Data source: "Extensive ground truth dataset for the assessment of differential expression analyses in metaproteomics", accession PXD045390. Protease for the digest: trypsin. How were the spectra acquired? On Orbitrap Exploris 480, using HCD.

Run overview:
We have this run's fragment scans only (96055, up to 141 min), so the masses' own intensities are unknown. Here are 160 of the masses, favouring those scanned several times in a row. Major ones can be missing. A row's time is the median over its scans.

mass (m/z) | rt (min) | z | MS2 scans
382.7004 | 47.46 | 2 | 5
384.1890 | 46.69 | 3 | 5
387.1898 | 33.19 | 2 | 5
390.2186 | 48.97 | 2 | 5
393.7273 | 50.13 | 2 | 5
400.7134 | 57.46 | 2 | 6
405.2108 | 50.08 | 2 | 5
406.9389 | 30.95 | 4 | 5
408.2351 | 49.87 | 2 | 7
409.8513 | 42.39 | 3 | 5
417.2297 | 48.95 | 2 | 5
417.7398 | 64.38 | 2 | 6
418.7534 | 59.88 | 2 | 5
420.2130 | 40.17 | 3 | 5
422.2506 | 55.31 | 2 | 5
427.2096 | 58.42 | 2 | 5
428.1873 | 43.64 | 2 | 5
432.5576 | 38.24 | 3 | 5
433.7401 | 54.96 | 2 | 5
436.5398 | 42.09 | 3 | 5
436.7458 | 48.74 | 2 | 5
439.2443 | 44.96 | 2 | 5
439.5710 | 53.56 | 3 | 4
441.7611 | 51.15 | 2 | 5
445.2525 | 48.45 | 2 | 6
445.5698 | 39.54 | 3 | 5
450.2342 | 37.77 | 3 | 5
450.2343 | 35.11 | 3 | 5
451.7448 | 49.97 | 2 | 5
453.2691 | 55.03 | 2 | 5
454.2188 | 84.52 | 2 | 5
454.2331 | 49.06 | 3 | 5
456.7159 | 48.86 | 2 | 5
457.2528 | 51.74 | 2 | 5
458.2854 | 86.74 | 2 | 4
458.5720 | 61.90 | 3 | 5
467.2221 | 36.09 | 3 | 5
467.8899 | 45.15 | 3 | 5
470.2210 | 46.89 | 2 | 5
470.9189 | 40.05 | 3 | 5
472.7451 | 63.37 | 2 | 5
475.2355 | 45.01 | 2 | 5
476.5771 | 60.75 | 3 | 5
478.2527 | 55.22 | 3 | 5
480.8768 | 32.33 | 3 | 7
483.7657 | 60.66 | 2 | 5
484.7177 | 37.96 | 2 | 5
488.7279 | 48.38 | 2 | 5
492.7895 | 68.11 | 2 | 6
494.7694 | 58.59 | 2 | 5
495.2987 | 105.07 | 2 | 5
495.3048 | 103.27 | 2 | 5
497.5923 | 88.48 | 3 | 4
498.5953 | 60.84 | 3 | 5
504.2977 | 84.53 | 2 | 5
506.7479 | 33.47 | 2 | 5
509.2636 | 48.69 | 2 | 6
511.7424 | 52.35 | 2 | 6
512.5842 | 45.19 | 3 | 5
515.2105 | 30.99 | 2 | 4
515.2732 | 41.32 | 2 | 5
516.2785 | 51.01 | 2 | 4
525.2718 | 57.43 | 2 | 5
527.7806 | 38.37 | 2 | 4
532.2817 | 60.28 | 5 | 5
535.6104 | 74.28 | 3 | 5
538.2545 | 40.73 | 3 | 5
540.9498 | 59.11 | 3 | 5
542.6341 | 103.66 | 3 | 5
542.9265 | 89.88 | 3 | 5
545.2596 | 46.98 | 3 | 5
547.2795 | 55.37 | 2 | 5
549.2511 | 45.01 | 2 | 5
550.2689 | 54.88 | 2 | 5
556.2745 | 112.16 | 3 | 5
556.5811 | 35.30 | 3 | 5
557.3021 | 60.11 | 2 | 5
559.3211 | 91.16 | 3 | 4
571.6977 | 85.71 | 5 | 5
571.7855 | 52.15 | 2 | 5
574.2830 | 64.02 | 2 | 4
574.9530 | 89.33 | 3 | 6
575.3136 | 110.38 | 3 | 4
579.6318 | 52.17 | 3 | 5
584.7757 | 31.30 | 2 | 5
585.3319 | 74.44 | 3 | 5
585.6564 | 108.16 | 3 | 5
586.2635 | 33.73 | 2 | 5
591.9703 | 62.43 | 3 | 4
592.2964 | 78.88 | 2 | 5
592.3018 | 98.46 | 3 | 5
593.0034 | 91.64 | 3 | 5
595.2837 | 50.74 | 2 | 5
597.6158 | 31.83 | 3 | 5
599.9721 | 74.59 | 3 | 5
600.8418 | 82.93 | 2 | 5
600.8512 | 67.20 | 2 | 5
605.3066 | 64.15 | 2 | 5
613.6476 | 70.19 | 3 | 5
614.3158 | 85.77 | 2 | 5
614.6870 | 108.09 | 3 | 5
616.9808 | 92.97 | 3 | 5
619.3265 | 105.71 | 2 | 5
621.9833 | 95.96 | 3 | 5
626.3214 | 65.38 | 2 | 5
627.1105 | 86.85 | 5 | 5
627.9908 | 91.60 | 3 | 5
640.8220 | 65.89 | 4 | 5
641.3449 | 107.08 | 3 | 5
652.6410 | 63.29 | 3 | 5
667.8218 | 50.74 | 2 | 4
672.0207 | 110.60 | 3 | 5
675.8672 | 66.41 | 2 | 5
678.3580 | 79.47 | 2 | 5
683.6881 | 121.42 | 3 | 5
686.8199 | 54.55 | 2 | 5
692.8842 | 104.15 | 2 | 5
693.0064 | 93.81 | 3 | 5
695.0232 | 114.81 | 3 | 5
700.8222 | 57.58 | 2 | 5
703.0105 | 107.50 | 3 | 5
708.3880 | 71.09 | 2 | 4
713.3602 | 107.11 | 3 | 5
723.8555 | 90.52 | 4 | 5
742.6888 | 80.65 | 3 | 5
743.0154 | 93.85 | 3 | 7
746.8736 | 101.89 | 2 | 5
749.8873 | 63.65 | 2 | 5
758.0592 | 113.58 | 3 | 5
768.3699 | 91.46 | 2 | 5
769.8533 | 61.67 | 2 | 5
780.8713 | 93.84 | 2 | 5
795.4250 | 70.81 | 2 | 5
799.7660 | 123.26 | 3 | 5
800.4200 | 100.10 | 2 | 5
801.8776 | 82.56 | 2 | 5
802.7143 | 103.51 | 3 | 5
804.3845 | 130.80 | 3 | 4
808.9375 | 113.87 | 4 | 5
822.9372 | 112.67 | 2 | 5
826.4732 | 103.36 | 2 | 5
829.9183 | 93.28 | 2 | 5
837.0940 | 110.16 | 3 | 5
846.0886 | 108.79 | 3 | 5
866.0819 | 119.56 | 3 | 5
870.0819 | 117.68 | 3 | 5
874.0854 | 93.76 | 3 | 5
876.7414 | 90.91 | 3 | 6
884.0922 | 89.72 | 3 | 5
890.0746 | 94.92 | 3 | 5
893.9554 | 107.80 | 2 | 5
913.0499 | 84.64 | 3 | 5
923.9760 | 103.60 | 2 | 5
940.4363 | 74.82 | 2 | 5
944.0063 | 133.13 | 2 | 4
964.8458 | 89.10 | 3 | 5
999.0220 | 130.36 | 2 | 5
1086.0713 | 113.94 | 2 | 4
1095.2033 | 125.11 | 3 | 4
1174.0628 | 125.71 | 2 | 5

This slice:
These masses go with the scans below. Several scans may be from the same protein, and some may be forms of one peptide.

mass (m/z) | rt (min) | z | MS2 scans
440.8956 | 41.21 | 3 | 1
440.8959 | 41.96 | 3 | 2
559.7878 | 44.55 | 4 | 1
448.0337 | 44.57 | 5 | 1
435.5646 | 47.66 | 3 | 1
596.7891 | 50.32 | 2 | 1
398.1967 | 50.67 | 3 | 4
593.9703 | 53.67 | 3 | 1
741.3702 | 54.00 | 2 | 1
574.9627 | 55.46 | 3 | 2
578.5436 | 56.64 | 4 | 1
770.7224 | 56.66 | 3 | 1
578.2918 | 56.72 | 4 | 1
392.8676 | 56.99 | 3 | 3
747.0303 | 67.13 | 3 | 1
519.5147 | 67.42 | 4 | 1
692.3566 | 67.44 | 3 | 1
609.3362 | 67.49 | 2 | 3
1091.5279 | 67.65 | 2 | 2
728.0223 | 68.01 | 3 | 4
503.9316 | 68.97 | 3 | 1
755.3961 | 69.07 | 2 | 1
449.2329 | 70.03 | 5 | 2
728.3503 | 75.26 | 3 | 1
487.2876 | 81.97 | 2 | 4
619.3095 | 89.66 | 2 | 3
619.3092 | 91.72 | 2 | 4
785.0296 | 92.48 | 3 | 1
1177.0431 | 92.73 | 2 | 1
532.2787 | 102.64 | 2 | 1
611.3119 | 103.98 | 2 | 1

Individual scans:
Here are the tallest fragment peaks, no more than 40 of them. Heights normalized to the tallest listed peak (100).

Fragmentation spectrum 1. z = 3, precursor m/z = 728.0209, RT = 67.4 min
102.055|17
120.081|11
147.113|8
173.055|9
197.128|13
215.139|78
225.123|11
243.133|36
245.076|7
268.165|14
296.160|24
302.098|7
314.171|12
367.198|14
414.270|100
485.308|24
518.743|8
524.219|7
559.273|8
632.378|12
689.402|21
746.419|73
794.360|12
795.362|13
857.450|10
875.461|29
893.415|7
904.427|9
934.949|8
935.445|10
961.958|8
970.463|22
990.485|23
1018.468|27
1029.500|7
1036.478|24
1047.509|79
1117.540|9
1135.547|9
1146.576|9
Explained peaks:
* 102.055 = a1
* 120.081 = imm. F
* 147.113 = y1
* 173.055 = int GD
* 215.139 = a2
* 225.123 = b2-H2O
* 243.133 = b2
* 245.076 = int DE
* 268.165 = int PGL
* 296.160 = b3-H2O
* 302.098 = int GDE
* 314.171 = b3
* 367.198 = b4-H2O
* 414.270 = y4
* 485.308 = y5
* 518.743 = b10^2
* 559.273 = b11-H2O^2
* 632.378 = y6
* 689.402 = y7
* 746.419 = y8
* 857.450 = y9-H2O
* 875.461 = y9
* 904.427 = b9-H2O
* 934.949 = y19^2
* 935.445 = y19^2 isotope
* 961.958 = y20-NH3^2
* 970.463 = y20^2
* 990.485 = y10
* 1018.468 = b21^2
* 1029.500 = y11-H2O
* 1036.478 = b10
* 1047.509 = y11
* 1117.540 = b11-H2O
* 1135.547 = b11
* 1146.576 = y12
Match: ELAAQGHNTNVGDEGGFAPGLK
Posterior probability: 0.99

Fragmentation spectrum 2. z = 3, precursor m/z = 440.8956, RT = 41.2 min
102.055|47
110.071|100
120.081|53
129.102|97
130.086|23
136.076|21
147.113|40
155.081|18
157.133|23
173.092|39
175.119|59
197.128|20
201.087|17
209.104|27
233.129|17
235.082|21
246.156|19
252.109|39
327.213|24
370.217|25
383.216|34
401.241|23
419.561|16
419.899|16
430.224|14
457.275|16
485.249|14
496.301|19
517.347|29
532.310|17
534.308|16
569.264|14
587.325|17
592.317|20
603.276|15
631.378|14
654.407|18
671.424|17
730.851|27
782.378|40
Explained peaks:
* 102.055 = imm. E
* 110.071 = imm. H
* 120.081 = imm. F
* 129.102 = y1-H2O
* 130.086 = y1-NH3
* 147.113 = y1
* 401.241 = y6^2
* 419.561 = precursor-CH4SO^3
* 419.899 = precursor-CH4SO^3 isotope
* 485.249 = int VFHT
* 517.347 = y4
* 587.325 = y10^2
* 603.276 = b6-CH4SO
* 654.407 = y5
Match: M[Oxidation]GSEVFHTLRK
Posterior probability: 0.99

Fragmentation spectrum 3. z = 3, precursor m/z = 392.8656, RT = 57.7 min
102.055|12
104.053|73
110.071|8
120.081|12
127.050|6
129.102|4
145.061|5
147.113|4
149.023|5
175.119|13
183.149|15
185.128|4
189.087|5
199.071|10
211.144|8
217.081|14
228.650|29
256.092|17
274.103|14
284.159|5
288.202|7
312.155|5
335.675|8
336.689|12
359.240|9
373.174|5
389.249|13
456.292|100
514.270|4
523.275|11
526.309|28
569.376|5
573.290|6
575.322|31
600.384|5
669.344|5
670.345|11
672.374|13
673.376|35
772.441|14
Explained peaks:
* 102.055 = imm. E
* 104.053 = imm. M
* 110.071 = imm. H
* 120.081 = imm. F
* 175.119 = y1
* 256.092 = int GSE-H2O
* 274.103 = int GSE
* 288.202 = y2
* 373.174 = int GSEV
* 389.249 = y3
* 514.270 = y9-H2O^2
* 523.275 = y9^2
* 526.309 = y4
* 673.376 = y5
* 772.441 = y6
Match: MGSEVFHTLR
Posterior probability: 0.99

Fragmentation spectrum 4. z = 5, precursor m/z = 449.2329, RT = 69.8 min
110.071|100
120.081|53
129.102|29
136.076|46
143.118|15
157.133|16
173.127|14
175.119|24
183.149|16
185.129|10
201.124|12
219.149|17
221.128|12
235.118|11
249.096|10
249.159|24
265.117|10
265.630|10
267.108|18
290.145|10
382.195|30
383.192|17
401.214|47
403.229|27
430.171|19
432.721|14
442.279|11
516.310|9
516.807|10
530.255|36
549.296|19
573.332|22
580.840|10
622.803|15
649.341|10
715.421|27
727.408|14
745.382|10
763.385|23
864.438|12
Explained peaks:
* 110.071 = imm. H
* 120.081 = imm. F
* 136.076 = imm. Y
* 173.127 = int VT-CO
* 175.119 = y1
* 201.124 = int VT
* 235.118 = int HP
* 249.096 = int EH-H2O
* 249.159 = a2
* 267.108 = int EH
* 382.195 = y7^2
* 401.214 = y3
* 430.171 = int YEH
* 432.721 = y8^2
* 745.382 = y13^2
* 763.385 = y7
* 864.438 = y8
Match: LYEHPIFLEHVTPAGHPER
Posterior probability: 0.90

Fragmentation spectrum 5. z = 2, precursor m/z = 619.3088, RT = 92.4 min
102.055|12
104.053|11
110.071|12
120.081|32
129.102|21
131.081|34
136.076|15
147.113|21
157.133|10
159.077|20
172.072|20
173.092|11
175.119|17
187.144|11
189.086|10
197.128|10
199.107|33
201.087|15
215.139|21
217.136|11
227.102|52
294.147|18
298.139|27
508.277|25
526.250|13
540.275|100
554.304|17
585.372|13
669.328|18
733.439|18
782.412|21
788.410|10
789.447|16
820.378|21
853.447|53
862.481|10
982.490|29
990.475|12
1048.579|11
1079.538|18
Explained peaks:
* 102.055 = imm. E
* 104.053 = imm. M
* 120.081 = imm. F
* 129.102 = y1-H2O
* 131.081 = a2
* 147.113 = y1
* 159.077 = b2
* 173.092 = int EA-CO
* 199.107 = int PE-CO
* 201.087 = int EA
* 227.102 = int PE
* 294.147 = y2
* 298.139 = int APE
* 508.277 = y9-CH4SO^2
* 526.250 = int PEALD
* 540.275 = y9^2
* 554.304 = y4
* 669.328 = y5
* 782.412 = y6
* 789.447 = y7-CH4SO
* 853.447 = y7
* 982.490 = y8
* 1079.538 = y9
Match: SAPEALDFIM[Oxidation]K
Posterior probability: 0.99

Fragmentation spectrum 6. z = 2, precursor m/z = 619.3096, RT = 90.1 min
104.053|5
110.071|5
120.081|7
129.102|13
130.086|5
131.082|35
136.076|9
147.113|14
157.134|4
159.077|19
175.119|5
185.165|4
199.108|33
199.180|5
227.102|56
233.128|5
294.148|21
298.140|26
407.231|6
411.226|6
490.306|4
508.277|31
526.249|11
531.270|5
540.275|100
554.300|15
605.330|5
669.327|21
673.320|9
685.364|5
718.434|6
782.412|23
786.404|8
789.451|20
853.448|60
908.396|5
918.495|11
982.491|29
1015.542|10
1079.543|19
Same precursor as scan 5, but 2 min earlier. Recurring here: that scan's y2, y4, y5, y6, y7, y8, y9 and y9^2.
Explained peaks:
* 104.053 = imm. M
* 120.081 = imm. F
* 129.102 = y1-H2O
* 130.086 = y1-NH3
* 131.082 = a2
* 147.113 = y1
* 159.077 = b2
* 199.108 = int PE-CO
* 227.102 = int PE
* 294.148 = y2
* 298.140 = int APE
* 407.231 = y3
* 411.226 = int PEAL
* 490.306 = y4-CH4SO
* 508.277 = y9-CH4SO^2
* 526.249 = int PEALD
* 531.270 = y9-H2O^2
* 540.275 = y9^2
* 554.300 = y4
* 605.330 = y5-CH4SO
* 669.327 = y5
* 673.320 = int PEALDF
* 782.412 = y6
* 789.451 = y7-CH4SO
* 853.448 = y7
* 918.495 = y8-CH4SO
* 982.491 = y8
* 1015.542 = y9-CH4SO
* 1079.543 = y9
Match: SAPEALDFIM[Oxidation]K
Posterior probability: 0.99

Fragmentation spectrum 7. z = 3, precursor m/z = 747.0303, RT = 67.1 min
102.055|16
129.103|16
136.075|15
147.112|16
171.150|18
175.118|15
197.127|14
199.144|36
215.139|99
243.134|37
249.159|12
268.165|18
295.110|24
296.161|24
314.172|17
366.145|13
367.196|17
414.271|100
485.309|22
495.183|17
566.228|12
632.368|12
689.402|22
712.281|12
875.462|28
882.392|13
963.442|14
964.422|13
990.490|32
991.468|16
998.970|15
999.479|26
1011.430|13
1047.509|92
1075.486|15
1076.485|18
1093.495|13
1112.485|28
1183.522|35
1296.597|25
Relative to scan 1, the neutral mass is about 57.03 Da heavier. Recurring here: that scan's y1, y4, y5, y6, y7, y9, y10 and y11. Moved by the same mass, divided by the ion's charge: scan 1's b10 to 1093.495, y19^2 to 963.442, y20^2 to 998.970.
Explained peaks:
* 102.055 = a1
* 129.103 = y1-H2O
* 147.112 = y1
* 215.139 = a2
* 243.134 = b2
* 268.165 = int PGL
* 296.161 = b3-H2O
* 314.172 = b3
* 367.196 = b4-H2O
* 414.271 = y4
* 485.309 = y5
* 632.368 = y6
* 689.402 = y7
* 875.462 = y9
* 963.442 = y19^2
* 990.490 = y10
* 998.970 = y20^2
* 999.479 = y20^2 isotope
* 1047.509 = y11
* 1075.486 = b10-H2O
* 1076.485 = b10-NH3
* 1093.495 = b10
Match: ELAAQGH[Carbamidomethyl]NTNVGDEGGFAPGLK
Posterior probability: 0.65

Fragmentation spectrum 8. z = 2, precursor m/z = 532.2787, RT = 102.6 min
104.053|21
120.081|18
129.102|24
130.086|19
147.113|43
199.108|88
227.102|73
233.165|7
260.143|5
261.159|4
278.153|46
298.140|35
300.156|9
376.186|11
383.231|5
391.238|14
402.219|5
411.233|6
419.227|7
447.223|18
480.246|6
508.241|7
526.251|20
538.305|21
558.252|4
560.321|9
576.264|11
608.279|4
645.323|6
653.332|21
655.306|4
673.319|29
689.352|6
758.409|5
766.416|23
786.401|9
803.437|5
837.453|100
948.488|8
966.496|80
Explained peaks:
* 104.053 = imm. M
* 120.081 = imm. F
* 129.102 = y1-H2O
* 130.086 = y1-NH3
* 147.113 = y1
* 199.108 = a2
* 227.102 = b2
* 233.165 = int FI-CO
* 260.143 = y2-H2O
* 261.159 = int FI
* 278.153 = y2
* 298.140 = b3
* 300.156 = int ALD
* 376.186 = int LDF
* 391.238 = y3
* 419.227 = y7^2
* 447.223 = int ALDF
* 508.241 = b5-H2O
* 526.251 = b5
* 538.305 = y4
* 645.323 = a6
* 653.332 = y5
* 655.306 = b6-H2O
* 673.319 = b6
* 758.409 = a7
* 766.416 = y6
* 786.401 = b7
* 837.453 = y7
* 948.488 = y8-H2O
* 966.496 = y8
Match: PEALDFIMK
Posterior probability: 0.99

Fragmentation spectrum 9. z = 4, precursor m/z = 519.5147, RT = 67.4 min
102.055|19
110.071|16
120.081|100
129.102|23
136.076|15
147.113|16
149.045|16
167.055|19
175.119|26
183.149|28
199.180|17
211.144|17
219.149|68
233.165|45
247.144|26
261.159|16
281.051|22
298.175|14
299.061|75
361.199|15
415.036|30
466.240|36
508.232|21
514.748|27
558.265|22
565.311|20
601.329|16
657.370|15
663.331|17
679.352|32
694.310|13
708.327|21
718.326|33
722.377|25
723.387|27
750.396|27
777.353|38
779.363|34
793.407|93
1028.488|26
Explained peaks:
* 110.071 = imm. H
* 120.081 = imm. F
* 175.119 = y1
* 298.175 = int PLS
* 466.240 = b4
* 514.748 = y9^2
* 558.265 = y10^2
* 565.311 = b5
* 663.331 = y12^2
* 679.352 = b6
* 718.326 = y6
* 750.396 = b7
* 1028.488 = y9
Match: HNTIVNAPLSPNVGSDHFR
Posterior probability: 0.90

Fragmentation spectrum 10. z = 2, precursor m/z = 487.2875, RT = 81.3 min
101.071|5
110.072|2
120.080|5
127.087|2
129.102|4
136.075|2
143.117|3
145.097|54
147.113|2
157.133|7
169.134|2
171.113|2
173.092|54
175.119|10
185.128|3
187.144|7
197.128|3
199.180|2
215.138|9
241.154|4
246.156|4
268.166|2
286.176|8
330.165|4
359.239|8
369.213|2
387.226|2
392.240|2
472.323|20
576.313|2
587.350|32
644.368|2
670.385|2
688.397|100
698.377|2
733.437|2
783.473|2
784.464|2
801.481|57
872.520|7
Explained peaks:
* 145.097 = a2
* 157.133 = int AI-CO
* 173.092 = b2
* 175.119 = y1
* 185.128 = int AI
* 187.144 = int IT-CO
* 197.128 = int IT-H2O
* 215.138 = int IT
* 246.156 = y2
* 268.166 = b3-H2O
* 286.176 = b3
* 330.165 = int ITD
* 359.239 = y3
* 369.213 = b4-H2O
* 387.226 = b4
* 392.240 = y7-H2O^2
* 472.323 = y4
* 587.350 = y5
* 670.385 = y6-H2O
* 688.397 = y6
* 783.473 = y7-H2O
* 801.481 = y7
* 872.520 = y8
Match: TAITDIIAR
Posterior probability: 0.99

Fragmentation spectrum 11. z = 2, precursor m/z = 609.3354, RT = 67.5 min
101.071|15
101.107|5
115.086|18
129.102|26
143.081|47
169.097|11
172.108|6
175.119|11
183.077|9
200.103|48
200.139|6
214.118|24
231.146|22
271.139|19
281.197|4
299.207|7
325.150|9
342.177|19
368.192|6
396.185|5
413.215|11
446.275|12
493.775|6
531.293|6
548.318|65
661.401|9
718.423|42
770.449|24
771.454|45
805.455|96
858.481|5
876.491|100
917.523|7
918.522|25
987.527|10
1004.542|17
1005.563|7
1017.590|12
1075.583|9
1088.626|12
Explained peaks:
* 101.071 = imm. Q
* 115.086 = a2
* 143.081 = b2
* 172.108 = int AQ-CO
* 175.119 = y1
* 200.103 = int AQ
* 214.118 = b3
* 271.139 = int AAQ
* 325.150 = b4-NH3
* 342.177 = b4
* 396.185 = b5-NH3
* 413.215 = b5
* 493.775 = y9-H2O^2
* 531.293 = y4-NH3
* 548.318 = y4
* 661.401 = y5
* 718.423 = y6
* 805.455 = y7
* 858.481 = y8-H2O
* 876.491 = y8
* 987.527 = y9-NH3
* 1004.542 = y9
* 1075.583 = y10
Match: AAAQASGLPLYR
Posterior probability: 0.99
Looks chimeric with: KAVFPVAGLGTR, charge 2, m/z 608.37; its peaks: b2 200.139, b3 299.207, b4 446.275, b8 770.449, y9 917.523

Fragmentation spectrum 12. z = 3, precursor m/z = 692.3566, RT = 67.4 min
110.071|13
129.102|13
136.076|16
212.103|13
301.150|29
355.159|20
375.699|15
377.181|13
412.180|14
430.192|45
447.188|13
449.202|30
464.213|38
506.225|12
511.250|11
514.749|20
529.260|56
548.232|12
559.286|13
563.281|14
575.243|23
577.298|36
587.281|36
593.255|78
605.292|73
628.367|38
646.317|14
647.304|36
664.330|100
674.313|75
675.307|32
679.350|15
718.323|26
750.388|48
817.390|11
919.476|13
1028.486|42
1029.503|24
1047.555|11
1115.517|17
The same neutral mass as scan 9, in a different charge state and at about the same time. Shared peaks include scan 9's b6, b7, y6, y9 and y9^2.
Explained peaks:
* 110.071 = imm. H
* 375.699 = b7^2
* 514.749 = y9^2
* 679.350 = b6
* 718.323 = y6
* 750.388 = b7
* 817.390 = y7
* 1028.486 = y9
* 1047.555 = b10
* 1115.517 = y10
Match: HNTIVNAPLSPNVGSDHFR
Posterior probability: 0.90

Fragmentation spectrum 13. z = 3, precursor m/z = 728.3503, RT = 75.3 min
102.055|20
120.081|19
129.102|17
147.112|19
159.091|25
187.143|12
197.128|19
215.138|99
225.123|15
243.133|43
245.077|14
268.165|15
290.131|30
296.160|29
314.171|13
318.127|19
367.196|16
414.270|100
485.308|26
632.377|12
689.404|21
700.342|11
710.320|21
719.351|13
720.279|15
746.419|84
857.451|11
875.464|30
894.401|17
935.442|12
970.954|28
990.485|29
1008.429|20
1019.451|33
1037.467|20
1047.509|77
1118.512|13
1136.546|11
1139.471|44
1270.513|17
Explained peaks:
* 102.055 = a1
* 120.081 = imm. F
* 129.102 = y1-H2O
* 147.112 = y1
* 215.138 = a2
* 225.123 = b2-H2O
* 243.133 = b2
* 245.077 = int DE
* 268.165 = int PGL
* 296.160 = b3-H2O
* 314.171 = b3
* 367.196 = b4-H2O
* 414.270 = y4
* 485.308 = y5
* 632.377 = y6
* 689.404 = y7
* 746.419 = y8
* 857.451 = y9-H2O
* 875.464 = y9
* 935.442 = y19^2
* 970.954 = y20^2
* 990.485 = y10
* 1019.451 = b10-H2O
* 1037.467 = b10
* 1047.509 = y11
* 1118.512 = b11-H2O
* 1136.546 = b11
Match: ELAAQGHNTN[Deamidated]VGDEGGFAPGLK
Posterior probability: 0.45
Next best: ELAAQGHN[Deamidated]TNVGDEGGFAPGLK (0.45)

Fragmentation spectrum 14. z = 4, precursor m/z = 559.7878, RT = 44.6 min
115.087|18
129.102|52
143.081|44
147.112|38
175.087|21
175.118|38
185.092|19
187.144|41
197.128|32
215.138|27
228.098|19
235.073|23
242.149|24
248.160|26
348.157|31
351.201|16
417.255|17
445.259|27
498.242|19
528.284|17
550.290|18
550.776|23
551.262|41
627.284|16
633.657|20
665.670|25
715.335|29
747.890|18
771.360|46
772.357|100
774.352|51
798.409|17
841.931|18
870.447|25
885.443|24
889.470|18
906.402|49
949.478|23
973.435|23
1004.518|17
Explained peaks:
* 115.087 = a2
* 143.081 = b2
* 175.118 = y1
* 242.149 = b3
* 417.255 = y4
* 665.670 = y20^3
* 747.890 = y14^2
* 798.409 = y15^2
* 841.931 = y16^2
* 949.478 = y19^2
Match: AAVPSGASTGAHEAVELRDGGKR
Posterior probability: 0.90

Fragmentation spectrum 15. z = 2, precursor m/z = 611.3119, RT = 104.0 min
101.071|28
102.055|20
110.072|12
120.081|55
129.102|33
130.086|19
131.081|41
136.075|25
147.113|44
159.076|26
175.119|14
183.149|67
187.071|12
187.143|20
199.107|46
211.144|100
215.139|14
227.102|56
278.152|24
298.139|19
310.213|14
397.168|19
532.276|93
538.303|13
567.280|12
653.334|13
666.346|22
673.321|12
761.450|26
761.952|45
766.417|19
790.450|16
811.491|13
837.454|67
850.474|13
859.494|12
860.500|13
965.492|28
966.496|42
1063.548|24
Against scan 5, the neutral mass is about 15.99 Da lighter. Shared peaks include scan 5's b2 and y1. Shifted by that mass: that scan's y2 to 278.152, y4 to 538.303, y5 to 653.334, y6 to 766.417, y7 to 837.454.
Explained peaks:
* 102.055 = imm. E
* 120.081 = imm. F
* 129.102 = y1-H2O
* 130.086 = y1-NH3
* 131.081 = a2
* 147.113 = y1
* 159.076 = b2
* 199.107 = int PE-CO
* 227.102 = int PE
* 278.152 = y2
* 298.139 = int APE
* 532.276 = y9^2
* 538.303 = y4
* 653.334 = y5
* 673.321 = int PEALDF
* 766.417 = y6
* 837.454 = y7
* 966.496 = y8
* 1063.548 = y9
Match: SAPEALDFIMK
Posterior probability: 0.99

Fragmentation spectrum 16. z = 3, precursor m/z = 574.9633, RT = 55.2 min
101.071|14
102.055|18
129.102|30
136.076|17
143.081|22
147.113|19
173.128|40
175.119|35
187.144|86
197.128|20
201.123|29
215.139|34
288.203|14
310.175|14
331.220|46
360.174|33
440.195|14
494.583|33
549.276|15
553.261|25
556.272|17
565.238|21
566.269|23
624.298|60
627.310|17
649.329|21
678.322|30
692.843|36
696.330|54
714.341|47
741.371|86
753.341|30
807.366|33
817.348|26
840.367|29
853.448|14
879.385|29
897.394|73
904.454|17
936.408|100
Compared with scan 14, the neutral mass is about 513.25 Da lighter. Shared peaks include scan 14's b2 and y1. Shifted by that mass, divided by the ion's charge: scan 14's y19^2 to 692.843 (y14^2 here), y20^3 to 494.583 (y15^3 here).
Explained peaks:
* 102.055 = imm. E
* 143.081 = b2
* 175.119 = y1
* 288.203 = y2
* 494.583 = y15^3
* 649.329 = y13^2
* 692.843 = y14^2
* 741.371 = y15^2
* 853.448 = y7
Match: AAVPSGASTGAHEAVELR
Posterior probability: 0.90
Looks chimeric with: TPQQTASLGSEADQYK, charge 3, m/z 575.27; its peaks: y1 147.113, y2 310.175, y4 553.261, b5 556.272, y5 624.298, b6 627.310, b7 714.341, y6 753.341, y7 840.367, y8 897.394

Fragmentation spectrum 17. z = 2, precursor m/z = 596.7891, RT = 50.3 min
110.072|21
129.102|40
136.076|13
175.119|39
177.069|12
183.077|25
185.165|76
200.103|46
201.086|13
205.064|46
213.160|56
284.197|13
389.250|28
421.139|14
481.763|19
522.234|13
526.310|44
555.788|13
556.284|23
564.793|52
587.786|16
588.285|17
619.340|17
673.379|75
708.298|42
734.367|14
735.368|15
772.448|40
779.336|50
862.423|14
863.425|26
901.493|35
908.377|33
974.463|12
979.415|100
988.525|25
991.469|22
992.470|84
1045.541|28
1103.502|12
Against scan 3, this peptide measures about 15.99 Da heavier. The peaks in common include that scan's y1, y3, y4, y5 and y6.
Explained peaks:
* 110.072 = imm. H
* 175.119 = y1
* 177.069 = a2
* 205.064 = b2
* 389.250 = y3
* 421.139 = b4
* 526.310 = y4
* 564.793 = precursor-CH4SO^2
* 587.786 = precursor-H2O^2
* 588.285 = precursor-NH3^2
* 673.379 = y5
* 772.448 = y6
* 901.493 = y7
* 988.525 = y8
* 1045.541 = y9
Match: M[Oxidation]GSEVFHTLR
Posterior probability: 0.99

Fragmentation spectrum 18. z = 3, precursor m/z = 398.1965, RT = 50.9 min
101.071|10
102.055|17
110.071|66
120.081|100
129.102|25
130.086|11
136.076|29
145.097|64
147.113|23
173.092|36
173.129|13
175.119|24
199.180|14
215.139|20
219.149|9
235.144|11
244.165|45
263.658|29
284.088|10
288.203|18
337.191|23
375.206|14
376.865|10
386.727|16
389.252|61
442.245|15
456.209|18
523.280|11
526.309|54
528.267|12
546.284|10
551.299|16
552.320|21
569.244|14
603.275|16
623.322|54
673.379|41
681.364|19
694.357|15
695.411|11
Same neutral mass as scan 17, in a different charge state. Shared peaks include that scan's y1, y3, y4 and y5.
Explained peaks:
* 102.055 = imm. E
* 110.071 = imm. H
* 120.081 = imm. F
* 175.119 = y1
* 215.139 = int TL
* 263.658 = y4^2
* 288.203 = y2
* 337.191 = y5^2
* 376.865 = precursor-CH4SO^3
* 386.727 = y6^2
* 389.252 = y3
* 442.245 = y7-H2O^2
* 456.209 = b5-CH4SO
* 523.280 = y9^2
* 526.309 = y4
* 603.275 = b6-CH4SO
* 673.379 = y5
Match: M[Oxidation]GSEVFHTLR
Posterior probability: 0.99

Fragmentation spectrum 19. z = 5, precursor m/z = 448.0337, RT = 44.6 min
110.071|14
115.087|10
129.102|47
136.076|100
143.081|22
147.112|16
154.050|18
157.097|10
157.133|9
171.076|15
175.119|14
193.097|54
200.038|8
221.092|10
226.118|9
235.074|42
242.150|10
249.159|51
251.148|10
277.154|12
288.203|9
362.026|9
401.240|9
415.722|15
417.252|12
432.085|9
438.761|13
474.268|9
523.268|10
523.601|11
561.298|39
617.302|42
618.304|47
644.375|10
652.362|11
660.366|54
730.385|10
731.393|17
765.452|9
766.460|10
The same neutral mass as scan 14, in a different charge state and at about the same time. Recurring here: scan 14's b2, b3, y1 and y4.
Explained peaks:
* 110.071 = imm. H
* 115.087 = a2
* 143.081 = b2
* 175.119 = y1
* 242.150 = b3
* 401.240 = y7^2
* 417.252 = y4
Match: AAVPSGASTGAHEAVELRDGGKR
Posterior probability: 0.60

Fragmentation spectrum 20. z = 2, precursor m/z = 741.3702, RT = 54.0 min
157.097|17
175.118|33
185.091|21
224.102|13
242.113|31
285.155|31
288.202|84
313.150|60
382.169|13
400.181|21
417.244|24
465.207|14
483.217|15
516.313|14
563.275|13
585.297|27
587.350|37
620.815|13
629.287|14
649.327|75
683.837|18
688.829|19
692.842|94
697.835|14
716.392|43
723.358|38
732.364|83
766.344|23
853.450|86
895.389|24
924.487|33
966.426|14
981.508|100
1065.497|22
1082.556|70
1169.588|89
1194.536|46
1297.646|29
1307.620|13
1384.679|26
Relative to scan 16, this peptide measures about 241.14 Da lighter. The peaks in common include scan 16's y1, y2, y7, y13^2 and y14^2.
Explained peaks:
* 157.097 = a2
* 175.118 = y1
* 185.091 = b2
* 224.102 = b3-H2O
* 242.113 = b3
* 285.155 = a4
* 288.202 = y2
* 313.150 = b4
* 382.169 = b5-H2O
* 400.181 = b5
* 417.244 = y3
* 483.217 = b6-H2O
* 516.313 = y4
* 585.297 = y11^2
* 587.350 = y5
* 620.815 = y12^2
* 629.287 = b8
* 649.327 = y13^2
* 683.837 = y14-H2O^2
* 692.842 = y14^2
* 716.392 = y6
* 732.364 = precursor-H2O^2
* 766.344 = b9
* 853.450 = y7
* 895.389 = b10
* 924.487 = y8
* 966.426 = b11
* 981.508 = y9
* 1065.497 = b12
* 1082.556 = y10
* 1169.588 = y11
* 1194.536 = b13
* 1297.646 = y13
* 1307.620 = b14
* 1384.679 = y14
Match: PSGASTGAHEAVELR
Posterior probability: 0.99

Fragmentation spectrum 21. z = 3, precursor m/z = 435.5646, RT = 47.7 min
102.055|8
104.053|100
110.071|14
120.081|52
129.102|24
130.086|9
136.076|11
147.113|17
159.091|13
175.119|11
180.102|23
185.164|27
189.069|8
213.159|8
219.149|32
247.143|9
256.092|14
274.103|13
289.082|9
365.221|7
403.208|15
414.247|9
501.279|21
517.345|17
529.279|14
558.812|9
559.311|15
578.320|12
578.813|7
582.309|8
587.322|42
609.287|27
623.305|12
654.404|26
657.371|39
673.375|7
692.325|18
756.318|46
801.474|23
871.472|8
Relative to scan 2, the neutral mass is about 15.99 Da lighter. Shared peaks include scan 2's y1, y4, y5 and y10^2.
Explained peaks:
* 102.055 = imm. E
* 104.053 = imm. M
* 110.071 = imm. H
* 120.081 = imm. F
* 129.102 = y1-H2O
* 130.086 = y1-NH3
* 147.113 = y1
* 189.069 = b2
* 219.149 = int VF-CO
* 247.143 = int VF
* 256.092 = int GSE-H2O
* 274.103 = int GSE
* 517.345 = y4
* 558.812 = y9^2
* 578.320 = y10-H2O^2
* 578.813 = y10-NH3^2
* 587.322 = y10^2
* 654.404 = y5
* 801.474 = y6
Match: MGSEVFHTLRK
Posterior probability: 0.99

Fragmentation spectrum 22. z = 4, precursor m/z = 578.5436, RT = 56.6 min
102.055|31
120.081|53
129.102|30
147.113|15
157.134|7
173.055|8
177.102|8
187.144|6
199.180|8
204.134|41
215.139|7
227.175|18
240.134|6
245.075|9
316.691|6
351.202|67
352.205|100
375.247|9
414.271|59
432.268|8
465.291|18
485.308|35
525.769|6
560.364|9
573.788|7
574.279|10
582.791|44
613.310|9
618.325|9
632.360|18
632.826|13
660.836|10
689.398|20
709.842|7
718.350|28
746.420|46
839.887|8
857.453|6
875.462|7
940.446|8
Explained peaks:
* 102.055 = imm. E
* 120.081 = imm. F
* 129.102 = y1-H2O
* 147.113 = y1
* 173.055 = int GD
* 240.134 = b2-H2O
* 245.075 = int DE
* 316.691 = y6^2
* 414.271 = y4
* 485.308 = y5
* 525.769 = b10^2
* 573.788 = y12^2
* 574.279 = b11-NH3^2
* 582.791 = b11^2
* 660.836 = b13^2
* 689.398 = y7
* 709.842 = b14-NH3^2
* 718.350 = b14^2
* 746.420 = y8
* 839.887 = b17^2
* 857.453 = y9-H2O
* 875.462 = y9
Match: KELAAQGHNTNVGDEGGFAPGLK isolated at M+1
Posterior probability: 0.90

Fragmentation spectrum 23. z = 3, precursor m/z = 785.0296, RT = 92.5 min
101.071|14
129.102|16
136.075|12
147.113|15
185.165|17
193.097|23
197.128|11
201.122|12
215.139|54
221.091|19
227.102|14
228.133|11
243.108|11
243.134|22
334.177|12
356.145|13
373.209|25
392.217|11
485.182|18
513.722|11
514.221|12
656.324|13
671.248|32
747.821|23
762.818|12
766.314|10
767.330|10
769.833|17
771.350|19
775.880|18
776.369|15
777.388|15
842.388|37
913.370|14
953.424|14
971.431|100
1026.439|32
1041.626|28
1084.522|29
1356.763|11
Explained peaks:
* 101.071 = imm. Q
* 129.102 = y1-H2O
* 136.075 = imm. Y
* 147.113 = y1
* 215.139 = a2
* 227.102 = int PE
* 228.133 = int IN
* 243.108 = int NQ
* 243.134 = b2
* 356.145 = int PEE
* 392.217 = y4
* 656.324 = y6
* 671.248 = int PEEEGE
* 771.350 = y7
* 776.369 = y14-NH3^2
* 842.388 = y8
* 913.370 = b8
* 953.424 = y9-H2O
* 971.431 = y9
* 1084.522 = y10
Match: EIPEEEGEINQIEADTYASSK isolated at M+1
Posterior probability: 0.85

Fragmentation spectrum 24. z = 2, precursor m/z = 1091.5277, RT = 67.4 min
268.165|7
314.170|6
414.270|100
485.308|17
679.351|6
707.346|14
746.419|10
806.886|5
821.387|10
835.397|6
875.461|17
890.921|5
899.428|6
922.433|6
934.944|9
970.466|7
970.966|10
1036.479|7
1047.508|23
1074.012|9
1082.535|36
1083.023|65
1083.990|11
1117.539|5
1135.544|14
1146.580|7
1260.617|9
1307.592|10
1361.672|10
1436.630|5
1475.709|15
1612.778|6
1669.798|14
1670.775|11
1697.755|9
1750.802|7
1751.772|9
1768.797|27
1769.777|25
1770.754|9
Same neutral mass as scan 1, at another charge and at about the same time. Shared peaks include scan 1's y4, y5, y8, y9, y11, y12, y19^2 and y20^2.
Explained peaks:
* 268.165 = int PGL
* 314.170 = b3
* 414.270 = y4
* 485.308 = y5
* 679.351 = a7
* 707.346 = b7
* 746.419 = y8
* 806.886 = y16^2
* 821.387 = b8
* 835.397 = y17^2
* 875.461 = y9
* 890.921 = y18-NH3^2
* 899.428 = y18^2
* 922.433 = b9
* 934.944 = y19^2
* 970.466 = y20^2
* 970.966 = y20^2 isotope
* 1036.479 = b10
* 1047.508 = y11
* 1082.535 = precursor-H2O^2
* 1083.023 = precursor-NH3^2
* 1117.539 = b11-H2O
* 1135.544 = b11
* 1146.580 = y12
* 1260.617 = y13
* 1307.592 = b13
* 1361.672 = y14
* 1436.630 = b14
* 1475.709 = y15
* 1612.778 = y16
* 1669.798 = y17
* 1697.755 = b17
* 1751.772 = b18-NH3
* 1768.797 = b18
Match: ELAAQGHNTNVGDEGGFAPGLK
Posterior probability: 0.99

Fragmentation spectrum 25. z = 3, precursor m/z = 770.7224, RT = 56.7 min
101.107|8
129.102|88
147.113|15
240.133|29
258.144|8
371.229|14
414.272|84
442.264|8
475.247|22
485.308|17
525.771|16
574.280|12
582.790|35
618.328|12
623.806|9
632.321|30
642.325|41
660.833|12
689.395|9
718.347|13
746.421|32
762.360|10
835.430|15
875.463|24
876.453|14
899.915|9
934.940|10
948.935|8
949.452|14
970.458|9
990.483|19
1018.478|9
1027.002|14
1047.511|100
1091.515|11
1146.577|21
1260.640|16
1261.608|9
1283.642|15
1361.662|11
Against scan 1, this peptide measures about 128.10 Da heavier. Recurring here: scan 1's y7, y8, y9, y10, y11, y12, y19^2 and y20^2. Moved by the same mass, divided by the ion's charge: that scan's b2 to 371.229 (b3 here), b10^2 to 582.790 (b11^2 here).
Explained peaks:
* 101.107 = a1
* 129.102 = y1-H2O
* 147.113 = y1
* 240.133 = b2-H2O
* 258.144 = b2
* 371.229 = b3
* 414.272 = y4
* 442.264 = b4
* 475.247 = b9^2
* 485.308 = y5
* 525.771 = b10^2
* 574.280 = b11-NH3^2
* 582.790 = b11^2
* 623.806 = b12-NH3^2
* 632.321 = b12^2
* 660.833 = b13^2
* 689.395 = y7
* 718.347 = b14^2
* 746.421 = y8
* 835.430 = b8
* 875.463 = y9
* 934.940 = y19^2
* 948.935 = b19^2
* 970.458 = y20^2
* 990.483 = y10
* 1018.478 = y21-NH3^2
* 1027.002 = y21^2
* 1047.511 = y11
* 1091.515 = y22^2
* 1146.577 = y12
* 1260.640 = y13
* 1361.662 = y14
Match: KELAAQGHNTNVGDEGGFAPGLK
Posterior probability: 0.99

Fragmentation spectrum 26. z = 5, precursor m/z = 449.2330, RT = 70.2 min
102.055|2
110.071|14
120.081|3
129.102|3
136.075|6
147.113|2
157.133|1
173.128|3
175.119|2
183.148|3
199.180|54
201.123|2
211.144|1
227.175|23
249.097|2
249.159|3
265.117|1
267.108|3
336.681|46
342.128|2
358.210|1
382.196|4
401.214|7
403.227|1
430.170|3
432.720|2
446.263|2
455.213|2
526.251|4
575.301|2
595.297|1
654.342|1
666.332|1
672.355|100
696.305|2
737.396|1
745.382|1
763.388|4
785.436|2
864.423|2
Same precursor as scan 4 and at about the same time. The peaks in common include scan 4's y1, y3, y7, y7^2, y8^2 and y13^2.
Explained peaks:
* 102.055 = imm. E
* 110.071 = imm. H
* 120.081 = imm. F
* 136.075 = imm. Y
* 175.119 = y1
* 249.159 = a2
* 382.196 = y7^2
* 401.214 = y3
* 432.720 = y8^2
* 595.297 = y5
* 666.332 = y6
* 745.382 = y13^2
* 763.388 = y7
Match: LYEHPIFLEHVTPAGHPER
Posterior probability: 0.90

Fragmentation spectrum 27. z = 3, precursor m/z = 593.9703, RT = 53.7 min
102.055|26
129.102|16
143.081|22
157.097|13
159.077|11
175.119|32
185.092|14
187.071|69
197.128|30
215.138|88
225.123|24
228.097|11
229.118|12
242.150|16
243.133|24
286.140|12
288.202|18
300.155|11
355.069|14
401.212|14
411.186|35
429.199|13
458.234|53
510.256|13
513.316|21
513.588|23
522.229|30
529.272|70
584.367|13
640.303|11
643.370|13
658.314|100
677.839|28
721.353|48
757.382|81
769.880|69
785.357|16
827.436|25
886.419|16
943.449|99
Explained peaks:
* 102.055 = imm. E
* 143.081 = b2
* 175.119 = y1
* 242.150 = b3
* 288.202 = y2
* 513.588 = y15^3
* 677.839 = y13^2
* 721.353 = y14^2
* 769.880 = y15^2
Match: AAVPSGASTGAH[Carbamidomethyl]EAVELR
Posterior probability: 0.30

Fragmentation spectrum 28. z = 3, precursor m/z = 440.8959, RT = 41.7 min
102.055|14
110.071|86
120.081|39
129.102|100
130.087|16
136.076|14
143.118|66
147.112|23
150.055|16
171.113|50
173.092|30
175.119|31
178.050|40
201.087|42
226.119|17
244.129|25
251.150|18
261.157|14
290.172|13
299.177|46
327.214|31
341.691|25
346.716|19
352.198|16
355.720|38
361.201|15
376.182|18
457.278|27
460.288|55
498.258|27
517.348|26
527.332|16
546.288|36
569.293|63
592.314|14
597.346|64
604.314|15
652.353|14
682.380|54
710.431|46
Explained peaks:
* 102.055 = imm. E
* 110.071 = imm. H
* 120.081 = imm. F
* 129.102 = y1-H2O
* 130.087 = y1-NH3
* 147.112 = y1
* 517.348 = y4
Match: M[Oxidation]GSEVFHTLRK
Posterior probability: 0.60

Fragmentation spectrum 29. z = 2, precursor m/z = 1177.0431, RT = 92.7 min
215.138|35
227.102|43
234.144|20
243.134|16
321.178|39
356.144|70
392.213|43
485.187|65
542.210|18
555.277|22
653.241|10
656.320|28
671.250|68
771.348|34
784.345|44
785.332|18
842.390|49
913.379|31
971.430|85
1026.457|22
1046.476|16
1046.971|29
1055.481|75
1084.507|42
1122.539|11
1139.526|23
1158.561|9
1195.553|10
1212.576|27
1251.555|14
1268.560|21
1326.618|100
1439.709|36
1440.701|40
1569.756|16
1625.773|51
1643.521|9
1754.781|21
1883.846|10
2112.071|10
Explained peaks:
* 215.138 = a2
* 227.102 = int PE
* 234.144 = y2
* 243.134 = b2
* 321.178 = y3
* 356.144 = int PEE
* 392.213 = y4
* 485.187 = int PEEE
* 542.210 = int PEEEG
* 555.277 = y5
* 656.320 = y6
* 671.250 = int PEEEGE
* 771.348 = y7
* 784.345 = b7
* 842.390 = y8
* 913.379 = b8
* 971.430 = y9
* 1026.457 = b9
* 1046.476 = y19-H2O^2
* 1046.971 = y19-NH3^2
* 1055.481 = y19^2
* 1084.507 = y10
* 1195.553 = y11-NH3
* 1212.576 = y11
* 1251.555 = b11-NH3
* 1268.560 = b11
* 1326.618 = y12
* 1439.709 = y13
* 1440.701 = y13 isotope
* 1625.773 = y15
* 1754.781 = y16
* 1883.846 = y17
Match: EIPEEEGEINQIEADTYASSK isolated at M+1
Posterior probability: 0.99

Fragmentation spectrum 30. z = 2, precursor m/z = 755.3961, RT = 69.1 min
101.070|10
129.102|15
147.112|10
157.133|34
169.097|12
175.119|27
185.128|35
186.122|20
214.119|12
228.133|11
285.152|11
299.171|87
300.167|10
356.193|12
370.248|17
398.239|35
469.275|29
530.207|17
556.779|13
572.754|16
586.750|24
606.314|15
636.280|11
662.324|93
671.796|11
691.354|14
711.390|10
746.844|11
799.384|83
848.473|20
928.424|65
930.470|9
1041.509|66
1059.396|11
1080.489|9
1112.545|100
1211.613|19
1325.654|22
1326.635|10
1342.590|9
Explained peaks:
* 157.133 = a2
* 175.119 = y1
* 185.128 = b2
* 186.122 = int NV-CO
* 214.119 = int NV
* 228.133 = int IN
* 299.171 = b3
* 398.239 = b4
* 469.275 = b5
* 556.779 = y9^2
* 606.314 = y10^2
* 662.324 = y5
* 799.384 = y6
* 928.424 = y7
* 1041.509 = y8
* 1112.545 = y9
* 1211.613 = y10
* 1325.654 = y11
Match: AINVALEHPNFER
Posterior probability: 0.99

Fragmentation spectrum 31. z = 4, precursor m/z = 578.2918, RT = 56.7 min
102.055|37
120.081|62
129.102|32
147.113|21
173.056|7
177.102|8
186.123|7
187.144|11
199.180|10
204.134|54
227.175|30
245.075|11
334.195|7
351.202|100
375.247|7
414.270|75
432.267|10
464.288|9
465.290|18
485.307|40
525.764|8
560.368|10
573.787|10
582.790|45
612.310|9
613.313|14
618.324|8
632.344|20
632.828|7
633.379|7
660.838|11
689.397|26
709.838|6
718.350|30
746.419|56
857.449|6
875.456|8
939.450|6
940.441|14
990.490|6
Same neutral mass as scan 25, at another charge and at about the same time. Recurring here: that scan's b14^2, y1, y4, y5, y7, y8, y9 and y10.
Explained peaks:
* 102.055 = imm. E
* 120.081 = imm. F
* 129.102 = y1-H2O
* 147.113 = y1
* 173.056 = int GD
* 245.075 = int DE
* 414.270 = y4
* 485.307 = y5
* 525.764 = b10^2
* 573.787 = y12^2
* 582.790 = b11^2
* 660.838 = b13^2
* 689.397 = y7
* 709.838 = b14-NH3^2
* 718.350 = b14^2
* 746.419 = y8
* 857.449 = y9-H2O
* 875.456 = y9
* 940.441 = b19-NH3^2
* 990.490 = y10
Match: KELAAQGHNTNVGDEGGFAPGLK
Posterior probability: 0.90

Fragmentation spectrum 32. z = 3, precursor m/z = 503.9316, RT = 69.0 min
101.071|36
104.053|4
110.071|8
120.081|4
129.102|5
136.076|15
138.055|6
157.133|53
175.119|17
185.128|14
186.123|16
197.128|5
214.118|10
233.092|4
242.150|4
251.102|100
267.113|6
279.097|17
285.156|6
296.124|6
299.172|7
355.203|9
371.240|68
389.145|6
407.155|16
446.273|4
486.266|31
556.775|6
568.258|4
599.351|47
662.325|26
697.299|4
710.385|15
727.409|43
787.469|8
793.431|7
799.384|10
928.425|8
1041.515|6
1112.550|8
The same neutral mass as scan 30, at another charge and at about the same time. Recurring here: scan 30's b3, y1, y5, y6, y7, y8, y9 and y9^2.
Explained peaks:
* 110.071 = imm. H
* 120.081 = imm. F
* 157.133 = a2
* 175.119 = y1
* 185.128 = b2
* 285.156 = int NVA
* 299.172 = b3
* 556.775 = y9^2
* 662.325 = y5
* 799.384 = y6
* 928.425 = y7
* 1041.515 = y8
* 1112.550 = y9
Match: AINVALEHPNFER
Posterior probability: 0.99
Looks chimeric with: DYQLDPVR, charge 2, m/z 503.25; its peaks: b2 279.097, y3 371.240, b3 407.155, y4 486.266, y5 599.351, y6 727.409

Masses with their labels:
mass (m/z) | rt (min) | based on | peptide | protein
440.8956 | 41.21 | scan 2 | M[Oxidation]GSEVFHTLRK | eno
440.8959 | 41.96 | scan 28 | M[Oxidation]GSEVFHTLRK (uncertain) | eno, if the peptide is right
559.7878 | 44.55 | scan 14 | AAVPSGASTGAHEAVELRDGGKR | eno
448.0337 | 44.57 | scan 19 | AAVPSGASTGAHEAVELRDGGKR (uncertain) | eno, if the peptide is right
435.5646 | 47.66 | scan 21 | MGSEVFHTLRK | eno
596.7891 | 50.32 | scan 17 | M[Oxidation]GSEVFHTLR | eno
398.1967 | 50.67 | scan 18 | M[Oxidation]GSEVFHTLR | eno
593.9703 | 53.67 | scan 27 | AAVPSGASTGAH[Carbamidomethyl]EAVELR (only a guess) | eno, if the peptide is right
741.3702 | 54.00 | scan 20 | PSGASTGAHEAVELR | eno
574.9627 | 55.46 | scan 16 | AAVPSGASTGAHEAVELR | eno
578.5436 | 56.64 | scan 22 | KELAAQGHNTNVGDEGGFAPGLK isolated at M+1 | eno
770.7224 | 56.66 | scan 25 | KELAAQGHNTNVGDEGGFAPGLK | eno
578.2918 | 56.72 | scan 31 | KELAAQGHNTNVGDEGGFAPGLK | eno
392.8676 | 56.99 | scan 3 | MGSEVFHTLR | eno
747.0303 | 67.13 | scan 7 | ELAAQGH[Carbamidomethyl]NTNVGDEGGFAPGLK (uncertain) | eno, if the peptide is right
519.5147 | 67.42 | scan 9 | HNTIVNAPLSPNVGSDHFR | Histone deacetylase-like amidohydrolase (Q1MKN0)
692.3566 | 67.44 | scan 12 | HNTIVNAPLSPNVGSDHFR | Histone deacetylase-like amidohydrolase (Q1MKN0)
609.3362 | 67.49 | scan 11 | AAAQASGLPLYR | eno
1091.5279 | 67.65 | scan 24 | ELAAQGHNTNVGDEGGFAPGLK | eno
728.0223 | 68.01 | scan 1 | ELAAQGHNTNVGDEGGFAPGLK | eno
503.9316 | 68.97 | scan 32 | AINVALEHPNFER | Histone deacetylase-like amidohydrolase (Q1MKN0)
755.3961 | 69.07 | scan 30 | AINVALEHPNFER | Histone deacetylase-like amidohydrolase (Q1MKN0)
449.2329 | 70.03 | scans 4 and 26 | LYEHPIFLEHVTPAGHPER | Histone deacetylase-like amidohydrolase (Q1MKN0)
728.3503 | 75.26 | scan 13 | ELAAQGHNTN[Deamidated]VGDEGGFAPGLK (site uncertain) | eno
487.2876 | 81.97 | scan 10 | TAITDIIAR | eno
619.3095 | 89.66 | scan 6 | SAPEALDFIM[Oxidation]K | eno
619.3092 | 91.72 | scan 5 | SAPEALDFIM[Oxidation]K | eno
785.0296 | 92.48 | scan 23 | EIPEEEGEINQIEADTYASSK isolated at M+1 | Histone deacetylase-like amidohydrolase (Q1MKN0)
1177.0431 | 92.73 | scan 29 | EIPEEEGEINQIEADTYASSK isolated at M+1 | Histone deacetylase-like amidohydrolase (Q1MKN0)
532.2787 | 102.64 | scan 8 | PEALDFIMK | eno
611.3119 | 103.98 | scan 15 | SAPEALDFIMK | eno

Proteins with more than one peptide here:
- Scans 1, 2, 3, 5, 6, 8, 10, 11, 13, 14, 15, 16, 17, 18, 20, 21, 22, 24, 25 and 31: 11 peptides of Enolase (eno, Q1MH36, Rhizobium johnstonii). These scans cover residues 2-10, 35-57, 120-131 and 180-223 of its 424 residues. Scans 7, 19, 27 and 28 may belong here too.
- Scans 4, 9, 12, 23, 26, 29, 30 and 32: 4 peptides of Histone deacetylase-like amidohydrolase (RL0977, Q1MKN0, Rhizobium johnstonii). These scans cover residues 5-23, 29-41, 70-90 and 204-222 of its 311 residues.